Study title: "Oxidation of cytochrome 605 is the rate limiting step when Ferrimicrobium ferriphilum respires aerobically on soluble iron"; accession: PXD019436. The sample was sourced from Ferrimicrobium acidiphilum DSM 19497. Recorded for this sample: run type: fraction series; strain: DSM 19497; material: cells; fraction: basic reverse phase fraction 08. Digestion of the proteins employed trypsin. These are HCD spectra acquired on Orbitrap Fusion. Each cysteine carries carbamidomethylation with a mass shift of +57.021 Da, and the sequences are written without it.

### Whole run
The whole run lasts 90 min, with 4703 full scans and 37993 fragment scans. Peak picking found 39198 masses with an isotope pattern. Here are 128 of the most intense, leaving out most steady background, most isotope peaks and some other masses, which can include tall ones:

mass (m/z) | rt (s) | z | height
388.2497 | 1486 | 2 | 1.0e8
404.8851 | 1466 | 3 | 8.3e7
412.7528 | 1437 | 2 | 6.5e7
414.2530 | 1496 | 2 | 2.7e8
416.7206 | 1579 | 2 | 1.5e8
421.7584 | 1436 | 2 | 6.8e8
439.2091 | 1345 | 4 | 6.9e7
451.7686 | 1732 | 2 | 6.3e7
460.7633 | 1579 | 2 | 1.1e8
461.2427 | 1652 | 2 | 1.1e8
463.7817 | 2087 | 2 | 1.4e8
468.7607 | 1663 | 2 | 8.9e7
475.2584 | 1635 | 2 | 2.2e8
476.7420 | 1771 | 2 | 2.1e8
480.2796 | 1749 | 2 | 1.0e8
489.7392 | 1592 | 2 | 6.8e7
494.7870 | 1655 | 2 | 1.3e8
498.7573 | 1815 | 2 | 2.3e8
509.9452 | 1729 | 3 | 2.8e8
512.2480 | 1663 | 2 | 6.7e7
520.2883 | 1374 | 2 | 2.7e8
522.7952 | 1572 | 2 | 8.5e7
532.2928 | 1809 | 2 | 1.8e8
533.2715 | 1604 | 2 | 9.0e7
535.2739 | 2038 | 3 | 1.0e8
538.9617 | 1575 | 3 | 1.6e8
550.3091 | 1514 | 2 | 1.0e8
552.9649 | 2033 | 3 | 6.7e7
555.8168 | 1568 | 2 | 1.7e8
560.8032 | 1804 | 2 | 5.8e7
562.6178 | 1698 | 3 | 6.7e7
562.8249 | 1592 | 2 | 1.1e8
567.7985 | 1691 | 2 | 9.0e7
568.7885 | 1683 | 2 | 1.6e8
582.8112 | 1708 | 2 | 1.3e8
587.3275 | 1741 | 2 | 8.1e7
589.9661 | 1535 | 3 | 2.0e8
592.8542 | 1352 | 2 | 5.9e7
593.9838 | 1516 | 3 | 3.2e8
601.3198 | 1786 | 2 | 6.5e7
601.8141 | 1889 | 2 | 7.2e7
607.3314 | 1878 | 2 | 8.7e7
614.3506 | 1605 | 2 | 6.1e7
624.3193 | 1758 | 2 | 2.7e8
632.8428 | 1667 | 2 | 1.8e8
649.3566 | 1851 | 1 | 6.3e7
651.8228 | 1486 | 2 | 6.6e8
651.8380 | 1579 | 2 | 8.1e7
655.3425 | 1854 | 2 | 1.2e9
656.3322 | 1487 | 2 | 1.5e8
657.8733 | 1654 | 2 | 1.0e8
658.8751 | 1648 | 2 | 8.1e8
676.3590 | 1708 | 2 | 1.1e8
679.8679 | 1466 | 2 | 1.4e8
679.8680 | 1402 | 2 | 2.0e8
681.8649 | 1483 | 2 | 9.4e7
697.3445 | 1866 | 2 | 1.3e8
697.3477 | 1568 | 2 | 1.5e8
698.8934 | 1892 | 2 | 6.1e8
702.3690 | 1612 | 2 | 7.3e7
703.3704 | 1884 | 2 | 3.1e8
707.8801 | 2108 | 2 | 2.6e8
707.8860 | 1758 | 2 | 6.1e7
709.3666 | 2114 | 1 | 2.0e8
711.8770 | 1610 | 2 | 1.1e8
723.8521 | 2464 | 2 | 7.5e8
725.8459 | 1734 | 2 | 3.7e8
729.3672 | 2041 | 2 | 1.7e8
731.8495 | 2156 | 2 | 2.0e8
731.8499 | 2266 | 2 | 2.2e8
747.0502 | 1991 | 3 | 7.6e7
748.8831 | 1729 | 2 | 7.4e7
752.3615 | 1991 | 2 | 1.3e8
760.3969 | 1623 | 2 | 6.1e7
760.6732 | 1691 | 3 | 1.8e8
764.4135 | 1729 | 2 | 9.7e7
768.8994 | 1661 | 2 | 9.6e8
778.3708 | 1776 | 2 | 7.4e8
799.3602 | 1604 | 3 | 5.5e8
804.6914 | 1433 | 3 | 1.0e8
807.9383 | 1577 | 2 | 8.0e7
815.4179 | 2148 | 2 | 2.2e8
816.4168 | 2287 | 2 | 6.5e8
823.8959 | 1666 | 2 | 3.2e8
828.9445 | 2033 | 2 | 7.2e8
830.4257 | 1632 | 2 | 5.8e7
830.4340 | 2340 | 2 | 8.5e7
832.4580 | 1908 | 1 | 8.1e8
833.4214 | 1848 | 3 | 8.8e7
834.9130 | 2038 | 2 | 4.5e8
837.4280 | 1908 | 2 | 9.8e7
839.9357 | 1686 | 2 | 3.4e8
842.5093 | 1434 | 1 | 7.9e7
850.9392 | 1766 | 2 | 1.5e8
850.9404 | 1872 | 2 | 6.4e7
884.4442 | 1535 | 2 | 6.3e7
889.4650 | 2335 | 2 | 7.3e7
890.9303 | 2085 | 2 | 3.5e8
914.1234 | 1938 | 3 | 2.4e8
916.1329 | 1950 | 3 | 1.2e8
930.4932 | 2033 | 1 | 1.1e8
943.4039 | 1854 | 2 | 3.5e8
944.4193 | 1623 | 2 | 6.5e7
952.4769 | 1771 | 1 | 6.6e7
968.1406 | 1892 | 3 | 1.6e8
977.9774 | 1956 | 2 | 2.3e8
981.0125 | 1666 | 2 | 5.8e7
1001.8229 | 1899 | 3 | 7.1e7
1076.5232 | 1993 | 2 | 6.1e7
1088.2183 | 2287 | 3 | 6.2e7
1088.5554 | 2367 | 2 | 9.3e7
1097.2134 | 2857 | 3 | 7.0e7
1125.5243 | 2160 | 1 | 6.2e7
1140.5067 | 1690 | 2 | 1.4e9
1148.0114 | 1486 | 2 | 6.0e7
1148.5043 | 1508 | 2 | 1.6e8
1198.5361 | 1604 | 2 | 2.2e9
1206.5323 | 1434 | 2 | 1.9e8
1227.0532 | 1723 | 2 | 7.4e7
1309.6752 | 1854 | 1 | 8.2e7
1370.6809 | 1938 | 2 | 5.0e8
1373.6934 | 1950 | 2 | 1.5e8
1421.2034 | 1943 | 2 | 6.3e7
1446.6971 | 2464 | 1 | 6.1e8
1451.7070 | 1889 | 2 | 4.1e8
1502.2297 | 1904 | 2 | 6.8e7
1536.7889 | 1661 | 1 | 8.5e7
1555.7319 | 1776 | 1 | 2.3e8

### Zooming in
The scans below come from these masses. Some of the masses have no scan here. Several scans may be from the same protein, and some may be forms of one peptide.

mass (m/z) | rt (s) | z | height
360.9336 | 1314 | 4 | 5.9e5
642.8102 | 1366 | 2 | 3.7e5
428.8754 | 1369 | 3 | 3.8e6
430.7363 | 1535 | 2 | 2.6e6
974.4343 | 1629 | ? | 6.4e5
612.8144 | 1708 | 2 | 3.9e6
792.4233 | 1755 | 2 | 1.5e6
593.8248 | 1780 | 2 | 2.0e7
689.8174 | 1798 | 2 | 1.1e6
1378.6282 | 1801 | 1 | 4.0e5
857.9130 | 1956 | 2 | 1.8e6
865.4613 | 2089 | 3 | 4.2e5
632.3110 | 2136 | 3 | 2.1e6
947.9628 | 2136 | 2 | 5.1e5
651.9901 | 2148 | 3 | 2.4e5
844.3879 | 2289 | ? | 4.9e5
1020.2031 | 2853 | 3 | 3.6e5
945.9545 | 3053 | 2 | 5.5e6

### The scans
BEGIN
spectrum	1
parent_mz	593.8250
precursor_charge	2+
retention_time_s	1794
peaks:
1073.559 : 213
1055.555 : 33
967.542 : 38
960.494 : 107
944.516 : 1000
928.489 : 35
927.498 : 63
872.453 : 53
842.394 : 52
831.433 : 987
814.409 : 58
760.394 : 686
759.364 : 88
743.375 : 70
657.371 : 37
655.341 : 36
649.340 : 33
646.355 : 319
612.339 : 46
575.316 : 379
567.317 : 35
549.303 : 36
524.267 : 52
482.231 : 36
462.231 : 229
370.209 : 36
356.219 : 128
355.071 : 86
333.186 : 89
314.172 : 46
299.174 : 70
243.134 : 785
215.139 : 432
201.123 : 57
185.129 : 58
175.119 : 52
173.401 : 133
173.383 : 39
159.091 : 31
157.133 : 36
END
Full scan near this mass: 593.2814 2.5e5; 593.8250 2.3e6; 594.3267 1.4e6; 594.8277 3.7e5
Likeliest peptide: IEIANAIESAR
Probability correct: 99%
Source protein: Transcription elongation factor GreA (greA, A0A0D8FW35)
Peak assignments: internal IA-CO 157.133, y1 175.119, internal IA 185.129, a2 215.139, b2 243.134, internal IAN 299.174, internal EIA 314.172, y3 333.186, b3 356.219, internal IANA 370.209, y4 462.231, b5-NH3 524.267, y5 575.316, b6 612.339, y6 646.355, y7-NH3 743.375, y7 760.394, y8-NH3 814.409, y8 831.433, y9-NH3 927.498, y9 944.516, y10-H2O 1055.555, y10 1073.559

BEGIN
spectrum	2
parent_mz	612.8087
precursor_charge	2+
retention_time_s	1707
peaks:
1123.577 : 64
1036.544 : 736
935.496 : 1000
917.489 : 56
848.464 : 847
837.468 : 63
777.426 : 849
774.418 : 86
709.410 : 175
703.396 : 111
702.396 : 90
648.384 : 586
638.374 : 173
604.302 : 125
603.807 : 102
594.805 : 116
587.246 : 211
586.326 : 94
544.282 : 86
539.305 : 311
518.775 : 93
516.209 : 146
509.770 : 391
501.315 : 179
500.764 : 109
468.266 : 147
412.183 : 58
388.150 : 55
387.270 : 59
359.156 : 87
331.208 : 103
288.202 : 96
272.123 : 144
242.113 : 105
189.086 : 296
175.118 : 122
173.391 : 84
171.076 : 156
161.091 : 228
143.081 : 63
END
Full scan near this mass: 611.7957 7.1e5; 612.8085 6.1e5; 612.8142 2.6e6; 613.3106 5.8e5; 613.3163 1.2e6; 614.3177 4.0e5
Likeliest peptide: (pyro)-QFEQAVAHGVR
Probability correct: 99%
Source protein: NADH:ubiquinone reductase (non-electrogenic) (FEAC_06080, A0A0D8FW41)
Peak assignments: y1 175.118, y3 331.208, b3 388.150, y4 468.266, b4 516.209, y5 539.305, b5 587.246, precursor-H2O++ 603.807, precursor-NH3++ 604.302, y6 638.374, y7 709.410, y8 837.468

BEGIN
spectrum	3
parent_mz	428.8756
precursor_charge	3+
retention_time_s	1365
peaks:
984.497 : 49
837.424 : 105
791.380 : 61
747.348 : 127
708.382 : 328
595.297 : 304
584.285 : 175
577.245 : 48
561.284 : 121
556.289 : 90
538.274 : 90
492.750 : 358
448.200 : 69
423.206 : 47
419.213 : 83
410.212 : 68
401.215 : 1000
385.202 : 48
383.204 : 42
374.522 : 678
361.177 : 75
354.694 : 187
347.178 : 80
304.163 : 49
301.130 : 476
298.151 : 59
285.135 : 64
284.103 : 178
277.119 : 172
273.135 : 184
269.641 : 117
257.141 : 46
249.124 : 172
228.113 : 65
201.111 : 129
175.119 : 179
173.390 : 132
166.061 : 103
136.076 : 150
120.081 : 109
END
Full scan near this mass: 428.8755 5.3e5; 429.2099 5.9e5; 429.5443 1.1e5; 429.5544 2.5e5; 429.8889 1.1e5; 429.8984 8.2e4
Likeliest peptide: YHFELGHPER
Probability correct: 99%
Source protein: L-lysine--8-amino-7-oxononanoate transaminase (bioK2, A0A0D8FS89)
Peak assignments: immonium F 120.081, immonium Y 136.076, y1 175.119, y3++ 201.111, internal FE-CO 249.124, internal HF-CO 257.141, y4++ 269.641, a2 273.135, internal FE 277.119, internal HF 285.135, y5++ 298.151, b2 301.130, y2 304.163, y6++ 354.694, y9+++ 374.522, y3-H2O 383.204, y3 401.215, y7-H2O++ 410.212, y7++ 419.213, precursor-NH3+++ 423.206, b3 448.200, y8++ 492.750, y4 538.274, y9++ 561.284, b4 577.245, y5 595.297, y6 708.382, b6 747.348, y7 837.424, y8 984.497

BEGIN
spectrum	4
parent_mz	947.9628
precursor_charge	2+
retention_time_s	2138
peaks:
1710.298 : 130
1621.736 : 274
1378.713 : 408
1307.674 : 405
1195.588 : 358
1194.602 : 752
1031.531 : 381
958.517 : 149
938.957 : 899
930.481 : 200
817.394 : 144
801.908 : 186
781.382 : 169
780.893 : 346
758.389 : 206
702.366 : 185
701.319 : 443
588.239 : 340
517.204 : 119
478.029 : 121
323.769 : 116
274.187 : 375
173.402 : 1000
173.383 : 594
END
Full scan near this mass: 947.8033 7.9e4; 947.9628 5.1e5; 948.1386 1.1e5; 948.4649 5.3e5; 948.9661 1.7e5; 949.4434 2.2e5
Likeliest peptide: EYSHAIYTLDEALDVR
Probability correct: 99%
Source protein: NADH:ubiquinone reductase (non-electrogenic) (FEAC_06080, A0A0D8FW41)
Peak assignments: y2 274.187, b4 517.204, b5 588.239, b6 701.319, y6 702.366, y13++ 758.389, y14++ 801.908, y7 817.394, y8 930.481, precursor-H2O++ 938.957, y9 1031.531, y10 1194.602, y11 1307.674, y12 1378.713, b14 1621.736

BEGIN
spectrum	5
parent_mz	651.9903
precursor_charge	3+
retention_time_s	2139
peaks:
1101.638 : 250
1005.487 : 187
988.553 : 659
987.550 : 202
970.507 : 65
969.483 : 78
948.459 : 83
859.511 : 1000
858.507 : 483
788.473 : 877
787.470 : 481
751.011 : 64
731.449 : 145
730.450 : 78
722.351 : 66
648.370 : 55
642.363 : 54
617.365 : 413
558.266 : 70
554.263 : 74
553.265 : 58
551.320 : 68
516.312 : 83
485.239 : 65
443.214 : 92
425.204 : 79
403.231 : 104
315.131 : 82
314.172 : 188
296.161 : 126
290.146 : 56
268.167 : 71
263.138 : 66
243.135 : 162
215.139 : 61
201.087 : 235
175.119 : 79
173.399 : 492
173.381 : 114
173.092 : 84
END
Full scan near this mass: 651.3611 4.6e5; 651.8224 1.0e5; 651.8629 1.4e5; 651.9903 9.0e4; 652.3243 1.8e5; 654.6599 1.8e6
Likeliest peptide: DAQIFFVQGGGDAVETATK
Probability correct: 60%
Source protein: L-lysine--8-amino-7-oxononanoate transaminase (bioK2, A0A0D8FS89), if the peptide is right
Peak assignments: b3 315.131, b5-NH3 558.266, b6 722.351, y10 948.459, y11 1005.487
Probable second peptide in the scan: EALEAGITLLDR (2+, m/z 650.86): y1 175.119, b2 201.087, y2 290.146, b3 314.172, y3 403.231, b4 443.214, y4 516.312, y5 617.365, y6 730.450, y7 787.470, y8 858.507, y9 987.550

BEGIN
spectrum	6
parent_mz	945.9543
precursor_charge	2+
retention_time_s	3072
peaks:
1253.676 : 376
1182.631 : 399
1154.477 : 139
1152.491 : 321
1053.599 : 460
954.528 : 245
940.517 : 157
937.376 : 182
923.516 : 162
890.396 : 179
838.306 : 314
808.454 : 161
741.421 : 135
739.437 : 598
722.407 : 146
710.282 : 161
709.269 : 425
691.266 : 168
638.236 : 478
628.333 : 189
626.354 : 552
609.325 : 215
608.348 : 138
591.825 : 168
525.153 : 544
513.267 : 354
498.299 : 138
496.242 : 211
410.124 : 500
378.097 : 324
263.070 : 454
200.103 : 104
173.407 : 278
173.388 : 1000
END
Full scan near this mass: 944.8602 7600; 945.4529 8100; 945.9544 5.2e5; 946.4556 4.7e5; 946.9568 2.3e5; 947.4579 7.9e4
Likeliest peptide: unknown

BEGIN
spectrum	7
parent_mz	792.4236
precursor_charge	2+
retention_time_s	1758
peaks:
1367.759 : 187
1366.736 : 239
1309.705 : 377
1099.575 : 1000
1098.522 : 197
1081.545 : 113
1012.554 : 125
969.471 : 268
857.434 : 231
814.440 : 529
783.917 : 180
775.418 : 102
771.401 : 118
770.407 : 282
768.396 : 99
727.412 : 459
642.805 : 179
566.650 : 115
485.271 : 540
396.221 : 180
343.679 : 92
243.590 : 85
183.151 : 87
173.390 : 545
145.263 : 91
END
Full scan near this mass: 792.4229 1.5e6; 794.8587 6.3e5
Likeliest peptide: RSGVEVVSPTSPLGQA
Probability correct: 90%
Source protein: Transcription elongation factor GreA (greA, A0A0D8FW35)
Peak assignments: y5 485.271, b7 727.412, y8 770.407, precursor-NH3++ 783.917, b8 814.440, y9 857.434, b10 1012.554, b11-H2O 1081.545, b11 1099.575, b13 1309.705, b14 1366.736

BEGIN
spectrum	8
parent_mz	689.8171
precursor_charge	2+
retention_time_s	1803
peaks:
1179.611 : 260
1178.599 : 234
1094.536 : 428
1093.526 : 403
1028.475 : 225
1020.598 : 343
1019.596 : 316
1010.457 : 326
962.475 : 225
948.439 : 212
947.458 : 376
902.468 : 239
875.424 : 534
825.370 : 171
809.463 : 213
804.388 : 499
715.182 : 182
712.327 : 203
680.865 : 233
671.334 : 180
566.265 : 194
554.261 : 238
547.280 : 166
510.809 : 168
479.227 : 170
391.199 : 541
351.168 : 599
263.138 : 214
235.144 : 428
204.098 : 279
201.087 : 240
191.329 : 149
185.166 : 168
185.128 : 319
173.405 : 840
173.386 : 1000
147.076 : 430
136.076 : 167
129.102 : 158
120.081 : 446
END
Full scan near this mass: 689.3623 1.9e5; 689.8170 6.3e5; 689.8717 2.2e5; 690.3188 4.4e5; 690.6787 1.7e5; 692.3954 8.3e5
Likeliest peptide: YVQYGTTSQFGGA
Probability correct: 99%
Source protein: Uncharacterized protein (FEAC_00480, A0A0D8FXQ7)
Peak assignments: immonium F 120.081, immonium Y 136.076, y2 147.076, y3 204.098, a2 235.144, b2 263.138, y4 351.168, b3 391.199, y5 479.227, b4 554.261, y6 566.265, b6 712.327, y9 825.370, b9-H2O 1010.457, b9 1028.475

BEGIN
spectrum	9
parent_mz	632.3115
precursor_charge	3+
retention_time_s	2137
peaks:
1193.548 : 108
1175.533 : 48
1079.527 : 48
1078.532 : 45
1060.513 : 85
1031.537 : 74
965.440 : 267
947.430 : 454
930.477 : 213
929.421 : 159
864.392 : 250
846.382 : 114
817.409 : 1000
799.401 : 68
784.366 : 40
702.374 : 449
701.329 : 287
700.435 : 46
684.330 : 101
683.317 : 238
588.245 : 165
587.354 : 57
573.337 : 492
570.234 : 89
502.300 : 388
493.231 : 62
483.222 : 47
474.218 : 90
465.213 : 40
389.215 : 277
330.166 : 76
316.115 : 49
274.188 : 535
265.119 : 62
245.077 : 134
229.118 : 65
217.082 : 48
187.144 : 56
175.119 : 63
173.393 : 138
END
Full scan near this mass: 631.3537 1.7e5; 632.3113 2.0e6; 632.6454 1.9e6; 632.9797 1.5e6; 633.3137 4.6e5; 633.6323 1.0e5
The same neutral mass as scan 4, in a different charge state and at about the same time. Shared peaks include that scan's b5, b6, y2, y6, y7 and y9.
Likeliest peptide: EYSHAIYTLDEALDVR
Probability correct: 99%
Source protein: NADH:ubiquinone reductase (non-electrogenic) (FEAC_06080, A0A0D8FW41)
Peak assignments: y1 175.119, internal DE-CO 217.082, internal LD 229.118, internal DE 245.077, a2 265.119, y2 274.188, internal DEA 316.115, internal TLD 330.166, y3 389.215, b8-H2O++ 474.218, b8++ 483.222, internal YTLD 493.231, y4 502.300, b5-H2O 570.234, y5 573.337, b5 588.245, b6-H2O 683.317, b6 701.329, y6 702.374, y7-H2O 799.401, y7 817.409, b7-H2O 846.382, b7 864.392, b8-H2O 947.430, b8 965.440, y9 1031.537, b9-H2O 1060.513, b9 1078.532, b9 isotope 1079.527, b10-H2O 1175.533, b10 1193.548

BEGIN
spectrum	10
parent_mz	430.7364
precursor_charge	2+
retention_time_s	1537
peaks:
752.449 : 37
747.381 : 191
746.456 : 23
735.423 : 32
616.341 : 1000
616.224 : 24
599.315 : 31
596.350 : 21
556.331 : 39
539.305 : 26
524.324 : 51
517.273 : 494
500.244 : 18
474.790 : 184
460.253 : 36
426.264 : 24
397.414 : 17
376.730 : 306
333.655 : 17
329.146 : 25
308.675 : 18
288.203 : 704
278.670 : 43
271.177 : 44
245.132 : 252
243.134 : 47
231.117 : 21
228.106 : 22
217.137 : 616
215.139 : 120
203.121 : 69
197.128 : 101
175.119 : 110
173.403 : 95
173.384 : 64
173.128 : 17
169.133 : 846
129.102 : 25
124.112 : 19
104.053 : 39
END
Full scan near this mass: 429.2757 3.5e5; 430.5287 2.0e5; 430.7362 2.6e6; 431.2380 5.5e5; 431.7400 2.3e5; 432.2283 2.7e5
Likeliest peptide: LMVGGDLR
Probability correct: 99%
Source protein: NADH:ubiquinone reductase (non-electrogenic) (FEAC_06080, A0A0D8FW41)
Peak assignments: immonium M 104.053, y1 175.119, internal MV-CO 203.121, a2 217.137, internal MV 231.117, b2 245.132, y2-NH3 271.177, y2 288.203, y6++ 308.675, internal VGGD 329.146, y4 460.253, y5-NH3 500.244, y5 517.273, y6-NH3 599.315, y6 616.341, y7 747.381

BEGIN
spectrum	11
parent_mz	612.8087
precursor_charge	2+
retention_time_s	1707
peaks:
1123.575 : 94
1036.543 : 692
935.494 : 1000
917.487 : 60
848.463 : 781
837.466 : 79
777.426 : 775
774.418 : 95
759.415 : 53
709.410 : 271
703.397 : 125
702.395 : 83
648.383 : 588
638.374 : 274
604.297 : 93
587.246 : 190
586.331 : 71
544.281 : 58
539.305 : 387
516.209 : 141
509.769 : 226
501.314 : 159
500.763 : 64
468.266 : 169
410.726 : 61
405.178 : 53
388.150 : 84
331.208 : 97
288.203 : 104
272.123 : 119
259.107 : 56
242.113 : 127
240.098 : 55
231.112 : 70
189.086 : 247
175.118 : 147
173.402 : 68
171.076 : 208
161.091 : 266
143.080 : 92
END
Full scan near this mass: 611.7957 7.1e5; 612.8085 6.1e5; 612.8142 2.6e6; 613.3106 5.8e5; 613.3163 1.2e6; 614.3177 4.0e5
The same precursor as scan 2 and at about the same time. Recurring here: that scan's b5, y1, y3, y4, y5, y6, y7 and y8.
Likeliest peptide: (pyro)-QFEQAVAHGVR
Probability correct: 99%
Source protein: NADH:ubiquinone reductase (non-electrogenic) (FEAC_06080, A0A0D8FW41)
Peak assignments: y1 175.118, a2 231.112, b2 259.107, y3 331.208, b3 388.150, internal FEQ 405.178, y8-NH3++ 410.726, y4 468.266, b4 516.209, y5 539.305, b5 587.246, precursor-NH3++ 604.297, y6 638.374, y7 709.410, y8 837.466

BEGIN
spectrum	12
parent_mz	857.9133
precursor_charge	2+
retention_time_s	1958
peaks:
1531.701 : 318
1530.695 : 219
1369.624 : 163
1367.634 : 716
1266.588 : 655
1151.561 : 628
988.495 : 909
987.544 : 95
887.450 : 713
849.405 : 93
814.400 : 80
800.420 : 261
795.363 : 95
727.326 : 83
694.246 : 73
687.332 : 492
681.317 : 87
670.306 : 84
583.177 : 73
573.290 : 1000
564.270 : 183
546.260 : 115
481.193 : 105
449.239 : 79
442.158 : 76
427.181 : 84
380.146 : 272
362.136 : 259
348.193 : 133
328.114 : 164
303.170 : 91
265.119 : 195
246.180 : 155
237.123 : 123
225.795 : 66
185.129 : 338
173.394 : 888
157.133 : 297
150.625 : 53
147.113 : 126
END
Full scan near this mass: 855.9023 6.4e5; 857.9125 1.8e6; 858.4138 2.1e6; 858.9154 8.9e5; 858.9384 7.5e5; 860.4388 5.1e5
Likeliest peptide: ALYTDYTSLNPDDVK
Probability correct: 99%
Source protein: NADH:ubiquinone reductase (non-electrogenic) (FEAC_06080, A0A0D8FW41)
Peak assignments: y1 147.113, a2 157.133, b2 185.129, internal YT-CO 237.123, y2 246.180, internal YT 265.119, internal PDD 328.114, b3 348.193, internal YTD-H2O 362.136, internal YTD 380.146, internal PDDV 427.181, internal NPDD 442.158, b4 449.239, internal TDYT 481.193, b5-H2O 546.260, b5 564.270, y5 573.290, y6-NH3 670.306, y6 687.332, b6 727.326, y7 800.420, precursor-NH3++ 849.405, y8 887.450, y9 988.495, y10 1151.561, y11 1266.588, y12 1367.634, y13 1530.695, y13 isotope 1531.701

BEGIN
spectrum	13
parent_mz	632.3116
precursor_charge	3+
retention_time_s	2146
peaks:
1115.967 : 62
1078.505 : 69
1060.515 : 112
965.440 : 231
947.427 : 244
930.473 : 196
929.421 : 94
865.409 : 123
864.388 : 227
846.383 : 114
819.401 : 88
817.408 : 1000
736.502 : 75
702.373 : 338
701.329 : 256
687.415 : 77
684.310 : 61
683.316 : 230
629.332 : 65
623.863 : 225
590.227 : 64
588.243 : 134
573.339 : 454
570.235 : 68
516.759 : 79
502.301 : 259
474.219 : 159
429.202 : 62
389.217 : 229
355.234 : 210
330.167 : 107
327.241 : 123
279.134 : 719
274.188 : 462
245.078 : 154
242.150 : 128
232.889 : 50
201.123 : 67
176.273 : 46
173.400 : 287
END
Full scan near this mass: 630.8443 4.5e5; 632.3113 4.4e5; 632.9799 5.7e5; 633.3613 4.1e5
The same precursor as scan 9 and at about the same time. The peaks in common include that scan's b7, b8, y2, y3, y4, y5, y6 and y7.
Likeliest peptide: EYSHAIYTLDEALDVR
Probability correct: 99%
Source protein: NADH:ubiquinone reductase (non-electrogenic) (FEAC_06080, A0A0D8FW41)
Peak assignments: internal DE 245.078, y2 274.188, internal TLD 330.167, y3 389.217, internal LDEA 429.202, b8-H2O++ 474.219, y4 502.301, b5-H2O 570.235, y5 573.339, b5 588.243, b6-H2O 683.316, b6 701.329, y6 702.373, y7 817.408, b7-H2O 846.383, b7 864.388, b8-H2O 947.427, b8 965.440, b9-H2O 1060.515

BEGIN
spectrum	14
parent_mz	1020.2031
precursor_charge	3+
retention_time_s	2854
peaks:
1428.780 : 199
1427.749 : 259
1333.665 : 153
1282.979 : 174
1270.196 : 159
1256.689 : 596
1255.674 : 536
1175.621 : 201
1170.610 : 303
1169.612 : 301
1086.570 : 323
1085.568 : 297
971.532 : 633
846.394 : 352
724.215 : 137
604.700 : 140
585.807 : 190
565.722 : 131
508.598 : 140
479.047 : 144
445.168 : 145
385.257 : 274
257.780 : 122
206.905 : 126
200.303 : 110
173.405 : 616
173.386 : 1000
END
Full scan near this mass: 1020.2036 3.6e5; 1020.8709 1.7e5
Likeliest peptide: HNFATFQPLLYQVATAGLNPGDVAFPIR via the M+1 peak
Probability correct: 90%
Source protein: NADH:ubiquinone reductase (non-electrogenic) (FEAC_06080, A0A0D8FW41)
Peak assignments: y3 385.257, b7 846.394, y9 971.532, y10 1085.568, y10 isotope 1086.570, b10 1169.612, b10 isotope 1170.610, y12 1255.674, y14 1427.749

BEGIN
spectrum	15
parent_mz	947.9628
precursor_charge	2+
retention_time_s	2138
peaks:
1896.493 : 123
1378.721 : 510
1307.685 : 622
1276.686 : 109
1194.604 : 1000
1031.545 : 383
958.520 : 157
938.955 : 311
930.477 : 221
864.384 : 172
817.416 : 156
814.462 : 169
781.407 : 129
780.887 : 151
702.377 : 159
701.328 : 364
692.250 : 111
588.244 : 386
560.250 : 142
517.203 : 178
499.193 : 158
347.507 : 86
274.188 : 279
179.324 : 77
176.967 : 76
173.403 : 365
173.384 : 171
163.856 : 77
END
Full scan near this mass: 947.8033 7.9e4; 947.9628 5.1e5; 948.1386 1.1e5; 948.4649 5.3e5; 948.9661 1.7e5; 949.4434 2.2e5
Same precursor as scan 4 and at about the same time. The peaks in common include that scan's b6, y2, y6, y8, y9, y10, y11 and y12.
Likeliest peptide: EYSHAIYTLDEALDVR
Probability correct: 99%
Source protein: NADH:ubiquinone reductase (non-electrogenic) (FEAC_06080, A0A0D8FW41)
Peak assignments: y2 274.188, b4-H2O 499.193, b4 517.203, a5 560.250, b5 588.244, b6 701.328, y6 702.377, y7 817.416, b7 864.384, y8 930.477, precursor-H2O++ 938.955, y9 1031.545, y10 1194.604, y11 1307.685, y12 1378.721

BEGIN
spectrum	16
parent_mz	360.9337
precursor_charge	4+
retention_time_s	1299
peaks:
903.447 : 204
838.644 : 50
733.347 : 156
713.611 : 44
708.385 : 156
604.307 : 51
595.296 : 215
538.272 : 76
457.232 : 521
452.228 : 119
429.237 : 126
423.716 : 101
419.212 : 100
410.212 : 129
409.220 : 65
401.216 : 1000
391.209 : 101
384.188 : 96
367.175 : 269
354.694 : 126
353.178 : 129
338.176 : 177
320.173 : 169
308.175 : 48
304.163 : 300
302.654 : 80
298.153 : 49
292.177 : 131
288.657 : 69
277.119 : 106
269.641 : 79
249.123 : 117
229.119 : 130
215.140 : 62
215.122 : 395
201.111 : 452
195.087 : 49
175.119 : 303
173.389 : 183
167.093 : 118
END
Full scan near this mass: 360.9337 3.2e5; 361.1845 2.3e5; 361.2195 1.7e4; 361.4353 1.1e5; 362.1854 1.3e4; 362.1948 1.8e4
Relative to scan 3, this peptide measures about 156.10 Da heavier. Recurring here: scan 3's y3++, y4, y4++, y5, y5++, y6, y6++ and y7++. Shifted by that mass: that scan's b2 to 457.232 (b3 here), b4 to 733.347 (b5 here), b6 to 903.447 (b7 here).
Likeliest peptide: RYHFELGHPER
Probability correct: 99%
Source protein: L-lysine--8-amino-7-oxononanoate transaminase (bioK2, A0A0D8FS89)
Peak assignments: internal GH-CO 167.093, y1 175.119, internal GH 195.087, y3++ 201.111, b3++ 229.119, internal FE-CO 249.123, y4++ 269.641, internal FE 277.119, a2 292.177, y5++ 298.153, b4++ 302.654, y2 304.163, internal LGH 308.175, b2 320.173, y6++ 354.694, b5++ 367.175, y3-NH3 384.188, y3 401.216, y7-H2O++ 410.212, y7++ 419.212, b6++ 423.716, a3 429.237, b7++ 452.228, b3 457.232, y4 538.272, y5 595.296, y6 708.385, b5 733.347, b7 903.447

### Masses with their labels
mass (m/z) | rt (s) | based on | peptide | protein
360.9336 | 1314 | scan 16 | RYHFELGHPER | bioK2
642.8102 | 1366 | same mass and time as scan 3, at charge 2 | YHFELGHPER | bioK2
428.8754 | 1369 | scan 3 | YHFELGHPER | bioK2
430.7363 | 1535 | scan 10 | LMVGGDLR | NADH:ubiquinone reductase (non-electrogenic) (A0A0D8FW41)
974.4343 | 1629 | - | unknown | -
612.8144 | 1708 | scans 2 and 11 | (pyro)-QFEQAVAHGVR | NADH:ubiquinone reductase (non-electrogenic) (A0A0D8FW41)
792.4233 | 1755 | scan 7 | RSGVEVVSPTSPLGQA | greA
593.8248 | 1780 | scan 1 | IEIANAIESAR | greA
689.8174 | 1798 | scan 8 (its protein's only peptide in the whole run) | YVQYGTTSQFGGA | Uncharacterized protein (A0A0D8FXQ7) (rests on one peptide)
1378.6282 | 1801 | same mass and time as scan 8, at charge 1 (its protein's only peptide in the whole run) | YVQYGTTSQFGGA | Uncharacterized protein (A0A0D8FXQ7) (rests on one peptide)
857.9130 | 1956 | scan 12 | ALYTDYTSLNPDDVK | NADH:ubiquinone reductase (non-electrogenic) (A0A0D8FW41)
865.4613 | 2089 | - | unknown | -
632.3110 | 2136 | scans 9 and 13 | EYSHAIYTLDEALDVR | NADH:ubiquinone reductase (non-electrogenic) (A0A0D8FW41)
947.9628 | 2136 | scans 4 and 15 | EYSHAIYTLDEALDVR | NADH:ubiquinone reductase (non-electrogenic) (A0A0D8FW41)
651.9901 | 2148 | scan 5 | DAQIFFVQGGGDAVETATK (uncertain) | bioK2, if the peptide is right
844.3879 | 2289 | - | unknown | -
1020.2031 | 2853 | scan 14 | HNFATFQPLLYQVATAGLNPGDVAFPIR via the M+1 peak | NADH:ubiquinone reductase (non-electrogenic) (A0A0D8FW41)
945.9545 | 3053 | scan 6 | unknown | -

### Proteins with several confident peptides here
- Scans 1 and 7: 2 peptides of Transcription elongation factor GreA (greA, A0A0D8FW35). These scans cover residues 30-40 and 116-131 of its 160 residues.
- Scans 2, 4, 9, 10, 11, 12, 13, 14 and 15: 5 peptides of NADH:ubiquinone reductase (non-electrogenic) (FEAC_06080, A0A0D8FW41). These scans cover residues 54-81, 138-153, 159-169, 198-212 and 297-304 of its 431 residues.
- Scans 3 and 16: 2 peptides of L-lysine--8-amino-7-oxononanoate transaminase (bioK2, A0A0D8FS89). These scans cover residues 118-128 of its 419 residues. Scan 5 may belong here too.